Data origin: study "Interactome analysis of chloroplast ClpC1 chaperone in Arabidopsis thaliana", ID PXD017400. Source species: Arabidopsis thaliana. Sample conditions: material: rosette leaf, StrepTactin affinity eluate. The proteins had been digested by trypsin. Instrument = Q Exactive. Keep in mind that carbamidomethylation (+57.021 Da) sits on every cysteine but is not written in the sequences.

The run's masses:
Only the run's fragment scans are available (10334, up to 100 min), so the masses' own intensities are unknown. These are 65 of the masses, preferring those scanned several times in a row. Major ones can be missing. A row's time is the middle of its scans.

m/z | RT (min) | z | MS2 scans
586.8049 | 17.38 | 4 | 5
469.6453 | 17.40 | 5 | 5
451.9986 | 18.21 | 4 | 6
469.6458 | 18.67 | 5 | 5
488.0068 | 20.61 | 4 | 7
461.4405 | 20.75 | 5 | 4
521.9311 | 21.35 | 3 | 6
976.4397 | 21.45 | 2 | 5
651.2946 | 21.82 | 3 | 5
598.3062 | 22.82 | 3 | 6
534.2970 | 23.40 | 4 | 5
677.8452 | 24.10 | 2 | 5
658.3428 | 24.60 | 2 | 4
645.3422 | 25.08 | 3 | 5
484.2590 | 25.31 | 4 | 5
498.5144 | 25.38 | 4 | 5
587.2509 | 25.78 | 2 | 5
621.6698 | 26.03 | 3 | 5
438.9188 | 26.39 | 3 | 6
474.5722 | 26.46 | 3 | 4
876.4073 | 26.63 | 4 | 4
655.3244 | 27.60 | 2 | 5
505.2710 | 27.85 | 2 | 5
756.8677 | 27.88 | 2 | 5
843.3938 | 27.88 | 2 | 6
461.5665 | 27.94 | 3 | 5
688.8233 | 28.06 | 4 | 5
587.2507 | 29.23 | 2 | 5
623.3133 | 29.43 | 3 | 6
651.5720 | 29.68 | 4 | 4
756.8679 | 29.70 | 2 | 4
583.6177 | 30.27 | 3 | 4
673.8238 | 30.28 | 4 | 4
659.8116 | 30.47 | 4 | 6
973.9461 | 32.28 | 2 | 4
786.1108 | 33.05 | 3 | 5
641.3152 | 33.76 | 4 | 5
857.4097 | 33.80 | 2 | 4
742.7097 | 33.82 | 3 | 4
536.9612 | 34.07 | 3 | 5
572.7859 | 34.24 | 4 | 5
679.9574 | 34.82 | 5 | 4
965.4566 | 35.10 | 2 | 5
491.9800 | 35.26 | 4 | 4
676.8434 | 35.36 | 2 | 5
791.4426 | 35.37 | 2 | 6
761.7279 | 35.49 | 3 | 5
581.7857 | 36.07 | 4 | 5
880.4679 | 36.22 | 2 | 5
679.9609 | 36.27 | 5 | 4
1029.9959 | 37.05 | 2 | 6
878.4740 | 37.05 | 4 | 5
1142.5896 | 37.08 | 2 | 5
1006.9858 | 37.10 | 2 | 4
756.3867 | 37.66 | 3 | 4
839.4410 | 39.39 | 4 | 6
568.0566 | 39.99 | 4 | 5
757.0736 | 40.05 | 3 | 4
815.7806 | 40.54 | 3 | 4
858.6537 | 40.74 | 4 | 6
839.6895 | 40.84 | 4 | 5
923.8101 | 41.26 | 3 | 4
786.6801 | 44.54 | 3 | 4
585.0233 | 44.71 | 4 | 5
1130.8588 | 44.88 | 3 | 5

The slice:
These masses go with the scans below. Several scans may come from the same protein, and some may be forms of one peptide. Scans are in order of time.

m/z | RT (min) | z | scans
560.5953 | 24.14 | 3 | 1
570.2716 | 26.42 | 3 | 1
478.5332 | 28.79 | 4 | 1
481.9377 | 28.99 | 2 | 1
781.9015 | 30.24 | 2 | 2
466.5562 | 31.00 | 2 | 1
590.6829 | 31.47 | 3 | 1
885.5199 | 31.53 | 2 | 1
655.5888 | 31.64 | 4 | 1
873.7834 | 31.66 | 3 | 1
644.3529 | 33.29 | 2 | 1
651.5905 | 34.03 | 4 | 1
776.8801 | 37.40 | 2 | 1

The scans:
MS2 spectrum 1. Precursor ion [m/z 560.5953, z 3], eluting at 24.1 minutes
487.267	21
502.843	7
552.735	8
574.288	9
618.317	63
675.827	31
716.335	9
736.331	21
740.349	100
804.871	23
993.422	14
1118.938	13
Potential peptides: {"AEEDLRDNYSPGWK": "90%"}
What each peak is: 487.267 (y4+), 618.317 (y10++), 675.827 (y11++), 740.349 (y12++), 804.871 (y13++)

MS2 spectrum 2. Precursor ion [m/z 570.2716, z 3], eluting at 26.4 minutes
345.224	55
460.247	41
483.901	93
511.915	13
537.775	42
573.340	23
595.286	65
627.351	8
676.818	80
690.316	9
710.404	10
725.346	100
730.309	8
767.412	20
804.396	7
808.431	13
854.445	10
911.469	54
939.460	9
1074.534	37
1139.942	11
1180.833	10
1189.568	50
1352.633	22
Potential peptides: {"SATPYDYGSGHLN[+0.9840]LGR": "99%"}
What each peak is: 345.224 (y3+), 460.247 (y4+), 483.901 (y13+++), 537.775 (y10++), 573.340 (y5+), 595.286 (y11++), 676.818 (y12++), 710.404 (y6+), 725.346 (y13++), 767.412 (y7+), 854.445 (y8+), 911.469 (y9+), 1074.534 (y10+), 1189.568 (y11+), 1352.633 (y12+)

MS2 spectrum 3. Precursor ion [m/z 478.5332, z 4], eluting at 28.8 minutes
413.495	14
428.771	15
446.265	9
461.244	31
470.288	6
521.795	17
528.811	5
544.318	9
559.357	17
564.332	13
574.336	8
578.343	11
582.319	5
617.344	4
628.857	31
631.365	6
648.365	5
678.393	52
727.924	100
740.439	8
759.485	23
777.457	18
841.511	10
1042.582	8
Potential peptides: {"FLPVVVEASKDRVPNIK": "90%"}
What each peak is: 413.495 (y15++++), 528.811 (y9++), 564.332 (y10++), 628.857 (y11++), 678.393 (y12++), 727.924 (y13++), 777.457 (y14++)

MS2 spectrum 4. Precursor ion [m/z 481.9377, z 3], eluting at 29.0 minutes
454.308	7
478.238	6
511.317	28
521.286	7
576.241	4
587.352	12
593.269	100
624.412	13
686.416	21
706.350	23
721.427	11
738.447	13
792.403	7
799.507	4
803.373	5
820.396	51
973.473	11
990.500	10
Potential peptides: {"RSFSDLNLGPIPK": "99%"}
What each peak is: 454.308 (y4+), 478.238 (b4+), 511.317 (y5+), 576.241 (b5-NH3+), 593.269 (b5+), 624.412 (y6+), 706.350 (b6+), 721.427 (y7-NH3+), 738.447 (y7+), 792.403 (a7+), 803.373 (b7-NH3+), 820.396 (b7+), 973.473 (b9-NH3+), 990.500 (b9+)

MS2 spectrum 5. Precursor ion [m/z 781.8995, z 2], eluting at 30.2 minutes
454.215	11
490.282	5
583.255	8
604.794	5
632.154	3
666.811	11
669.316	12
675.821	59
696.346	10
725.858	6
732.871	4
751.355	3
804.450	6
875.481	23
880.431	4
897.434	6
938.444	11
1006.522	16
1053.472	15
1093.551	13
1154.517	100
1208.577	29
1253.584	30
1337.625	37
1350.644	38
Potential peptides: {"VLPVTDNQLEFCK": "99%"}
What each peak is: 454.215 (y3+), 583.255 (y4+), 666.811 (y11-H2O++), 675.821 (y11++), 696.346 (y5+), 938.444 (y7+), 1053.472 (y8+), 1154.517 (y9+), 1253.584 (y10+), 1350.644 (y11+)

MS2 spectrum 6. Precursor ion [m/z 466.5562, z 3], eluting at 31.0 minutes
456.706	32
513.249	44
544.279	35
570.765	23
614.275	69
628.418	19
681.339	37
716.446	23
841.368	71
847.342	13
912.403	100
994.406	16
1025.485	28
Potential peptides: {"GLSDLACHYFSK": "99%"}
What each peak is: 456.706 (y7++), 513.249 (y8++), 544.279 (y4+), 570.765 (y9++), 614.275 (y10++), 681.339 (y5+), 841.368 (y6+), 912.403 (y7+), 1025.485 (y8+)

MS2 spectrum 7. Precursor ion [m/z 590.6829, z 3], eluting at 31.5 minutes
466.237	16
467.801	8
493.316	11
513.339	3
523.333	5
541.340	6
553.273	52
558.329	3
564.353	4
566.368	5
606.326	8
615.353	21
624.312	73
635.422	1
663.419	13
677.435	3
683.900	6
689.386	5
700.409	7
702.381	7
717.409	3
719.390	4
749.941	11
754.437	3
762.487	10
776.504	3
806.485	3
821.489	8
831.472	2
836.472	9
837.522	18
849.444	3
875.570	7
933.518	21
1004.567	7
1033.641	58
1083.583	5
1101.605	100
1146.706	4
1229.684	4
Potential peptides: {"GTIVGIKPAPVIASFSGR": "99%"}
What each peak is: 466.237 (y4+), 513.339 (a6+), 541.340 (b6+), 553.273 (y5+), 615.353 (y12++), 624.312 (y6+), 700.409 (y14++), 719.390 (y7-H2O+), 749.941 (y15++), 806.485 (y16++), 836.472 (y8+), 837.522 (b9+), 933.518 (y9+), 1033.641 (b11+), 1101.605 (y11+)

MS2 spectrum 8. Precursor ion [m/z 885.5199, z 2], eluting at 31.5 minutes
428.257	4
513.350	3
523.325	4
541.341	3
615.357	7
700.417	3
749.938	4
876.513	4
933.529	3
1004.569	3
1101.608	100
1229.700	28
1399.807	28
The same neutral mass as scan 7, at another charge and at about the same time. The peaks in common include scan 7's b6+, y9+, y11+, y12++, y14++ and y15++.
Potential peptides: {"GTIVGIKPAPVIASFSGR": "90%"}
What each peak is: 428.257 (b5+), 523.325 (b6-H2O+), 541.341 (b6+), 615.357 (y12++), 700.417 (y14++), 749.938 (y15++), 876.513 (precursor-H2O++), 933.529 (y9+), 1004.569 (y10+), 1101.608 (y11+), 1229.700 (y12+), 1399.807 (y14+)

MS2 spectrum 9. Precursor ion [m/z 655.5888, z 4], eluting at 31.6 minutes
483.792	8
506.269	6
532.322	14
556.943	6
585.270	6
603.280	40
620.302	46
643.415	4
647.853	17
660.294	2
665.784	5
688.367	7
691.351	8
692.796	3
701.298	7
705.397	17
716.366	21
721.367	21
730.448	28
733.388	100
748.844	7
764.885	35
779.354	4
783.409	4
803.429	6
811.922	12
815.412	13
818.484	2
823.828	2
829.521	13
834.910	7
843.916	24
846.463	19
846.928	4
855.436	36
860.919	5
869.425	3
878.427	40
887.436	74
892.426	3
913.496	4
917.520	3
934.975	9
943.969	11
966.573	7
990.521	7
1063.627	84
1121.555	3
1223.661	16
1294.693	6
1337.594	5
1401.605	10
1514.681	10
Potential peptides: {"KTEFNILSGTSM[+15.9949]ACPHVSGAAALLK": "99%"}
What each peak is: 483.792 (y10++), 506.269 (b4+), 532.322 (y11++), 603.280 (b5-NH3+), 620.302 (b5+), 643.415 (y7+), 647.853 (y13++), 705.397 (a6+), 716.366 (b6-NH3+), 721.367 (y14++), 730.448 (y8+), 733.388 (b6+), 764.885 (y15++), 783.409 (y16-CH4SO++), 811.922 (y17-CH4SO++), 815.412 (y16++), 829.521 (y9+), 834.910 (y17-H2O++), 843.916 (y17++), 846.463 (b7+), 855.436 (y18-CH4SO++), 878.427 (y18-H2O++), 887.436 (y18++), 934.975 (y19-H2O++), 943.969 (y19++), 966.573 (y10+), 990.521 (b9+), 1063.627 (y11+), 1223.661 (y12+), 1294.693 (y13+)

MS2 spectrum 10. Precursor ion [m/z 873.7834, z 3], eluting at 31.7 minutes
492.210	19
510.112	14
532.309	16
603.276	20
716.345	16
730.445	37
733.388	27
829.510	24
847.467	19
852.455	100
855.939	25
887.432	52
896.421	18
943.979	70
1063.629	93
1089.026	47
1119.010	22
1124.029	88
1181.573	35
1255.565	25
The same neutral mass as scan 9, in a different charge state and at about the same time. Shared peaks include scan 9's b6+, y8+, y9+, y11+, y11++, y18++ and y19++.
Potential peptides: {"KTEFNILSGTSM[+15.9949]ACPHVSGAAALLK": "90%"}
What each peak is: 492.210 (internal TEFN), 532.309 (y11++), 603.276 (b5-NH3+), 730.445 (y8+), 733.388 (b6+), 829.510 (y9+), 887.432 (y18++), 943.979 (y19++), 1063.629 (y11+), 1124.029 (b22++)

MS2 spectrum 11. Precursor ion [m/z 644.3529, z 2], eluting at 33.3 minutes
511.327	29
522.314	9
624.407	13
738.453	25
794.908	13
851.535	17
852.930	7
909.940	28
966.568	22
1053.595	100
Relative to scan 4, the neutral mass is about 156.10 Da lighter. Shared peaks include that scan's y5+, y6+ and y7+.
Potential peptides: {"SFSDLNLGPIPK": "99%"}
What each peak is: 511.327 (y5+), 624.407 (y6+), 738.453 (y7+), 851.535 (y8+), 966.568 (y9+), 1053.595 (y10+)

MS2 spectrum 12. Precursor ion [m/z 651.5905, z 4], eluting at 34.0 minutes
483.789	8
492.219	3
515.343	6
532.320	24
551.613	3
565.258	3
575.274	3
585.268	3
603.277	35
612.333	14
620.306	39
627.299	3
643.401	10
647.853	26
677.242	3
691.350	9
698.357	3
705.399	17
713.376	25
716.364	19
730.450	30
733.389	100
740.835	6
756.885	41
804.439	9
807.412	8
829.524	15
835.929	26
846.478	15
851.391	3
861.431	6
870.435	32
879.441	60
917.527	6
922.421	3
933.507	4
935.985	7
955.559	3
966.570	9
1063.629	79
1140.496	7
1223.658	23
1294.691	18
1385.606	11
Compared with scan 9, the neutral mass is about 15.99 Da lighter. Shared peaks include that scan's y9+, y10+, y10++, y11+, y11++, y12+, y13+ and y13++. Shifted by that mass, divided by the ion's charge: that scan's y14++ to 713.376, y15++ to 756.885, y16++ to 807.412, y17++ to 835.929, y18++ to 879.441.
Potential peptides: {"KTEFNILSGTSMACPHVSGAAALLK": "99%"}
What each peak is: 483.789 (y10++), 532.320 (y11++), 603.277 (b5-NH3+), 612.333 (y12++), 620.306 (b5+), 647.853 (y13++), 705.399 (a6+), 713.376 (y14++), 716.364 (b6-NH3+), 730.450 (y8+), 733.389 (b6+), 756.885 (y15++), 807.412 (y16++), 829.524 (y9+), 835.929 (y17++), 846.478 (b7+), 870.435 (y18-H2O++), 879.441 (y18++), 933.507 (b8+), 935.985 (y19++), 966.570 (y10+), 1063.629 (y11+), 1223.658 (y12+), 1294.691 (y13+)

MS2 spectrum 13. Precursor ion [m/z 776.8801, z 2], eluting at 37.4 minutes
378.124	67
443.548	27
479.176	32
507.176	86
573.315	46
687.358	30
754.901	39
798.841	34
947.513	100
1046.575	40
Potential peptides: {"DFDEVLFNHFAAK": "90%"}
What each peak is: 378.124 (b3+), 479.176 (a4+), 507.176 (b4+), 573.315 (y5+), 687.358 (y6+), 947.513 (y8+), 1046.575 (y9+)

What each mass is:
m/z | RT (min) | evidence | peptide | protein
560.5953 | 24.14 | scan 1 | AEEDLRDNYSPGWK | At3g62120
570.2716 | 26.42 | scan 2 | SATPYDYGSGHLN[+0.9840]LGR | SBT1.6
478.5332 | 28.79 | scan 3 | FLPVVVEASKDRVPNIK | PP2AA1
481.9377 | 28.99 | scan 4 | RSFSDLNLGPIPK | SBT1.6
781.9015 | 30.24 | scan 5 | VLPVTDNQLEFCK | EMB2761
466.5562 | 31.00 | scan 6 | GLSDLACHYFSK | CCT3
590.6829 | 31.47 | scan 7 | GTIVGIKPAPVIASFSGR | SBT1.6
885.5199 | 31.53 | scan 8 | GTIVGIKPAPVIASFSGR | SBT1.6
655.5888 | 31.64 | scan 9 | KTEFNILSGTSM[+15.9949]ACPHVSGAAALLK | SBT1.6
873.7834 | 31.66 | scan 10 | KTEFNILSGTSM[+15.9949]ACPHVSGAAALLK | SBT1.6
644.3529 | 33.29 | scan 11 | SFSDLNLGPIPK | SBT1.6
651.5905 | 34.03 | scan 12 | KTEFNILSGTSMACPHVSGAAALLK | SBT1.6
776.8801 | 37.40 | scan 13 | DFDEVLFNHFAAK | HSP70-15 (or a close relative)

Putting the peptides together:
- Scans 2, 4, 7, 8, 9, 10, 11 and 12: 5 peptides of Subtilisin-like protease SBT1.6 (SBT1.6, O49607). These scans cover residues 139-151, 471-488, 528-552 and 589-604 of its 764 residues.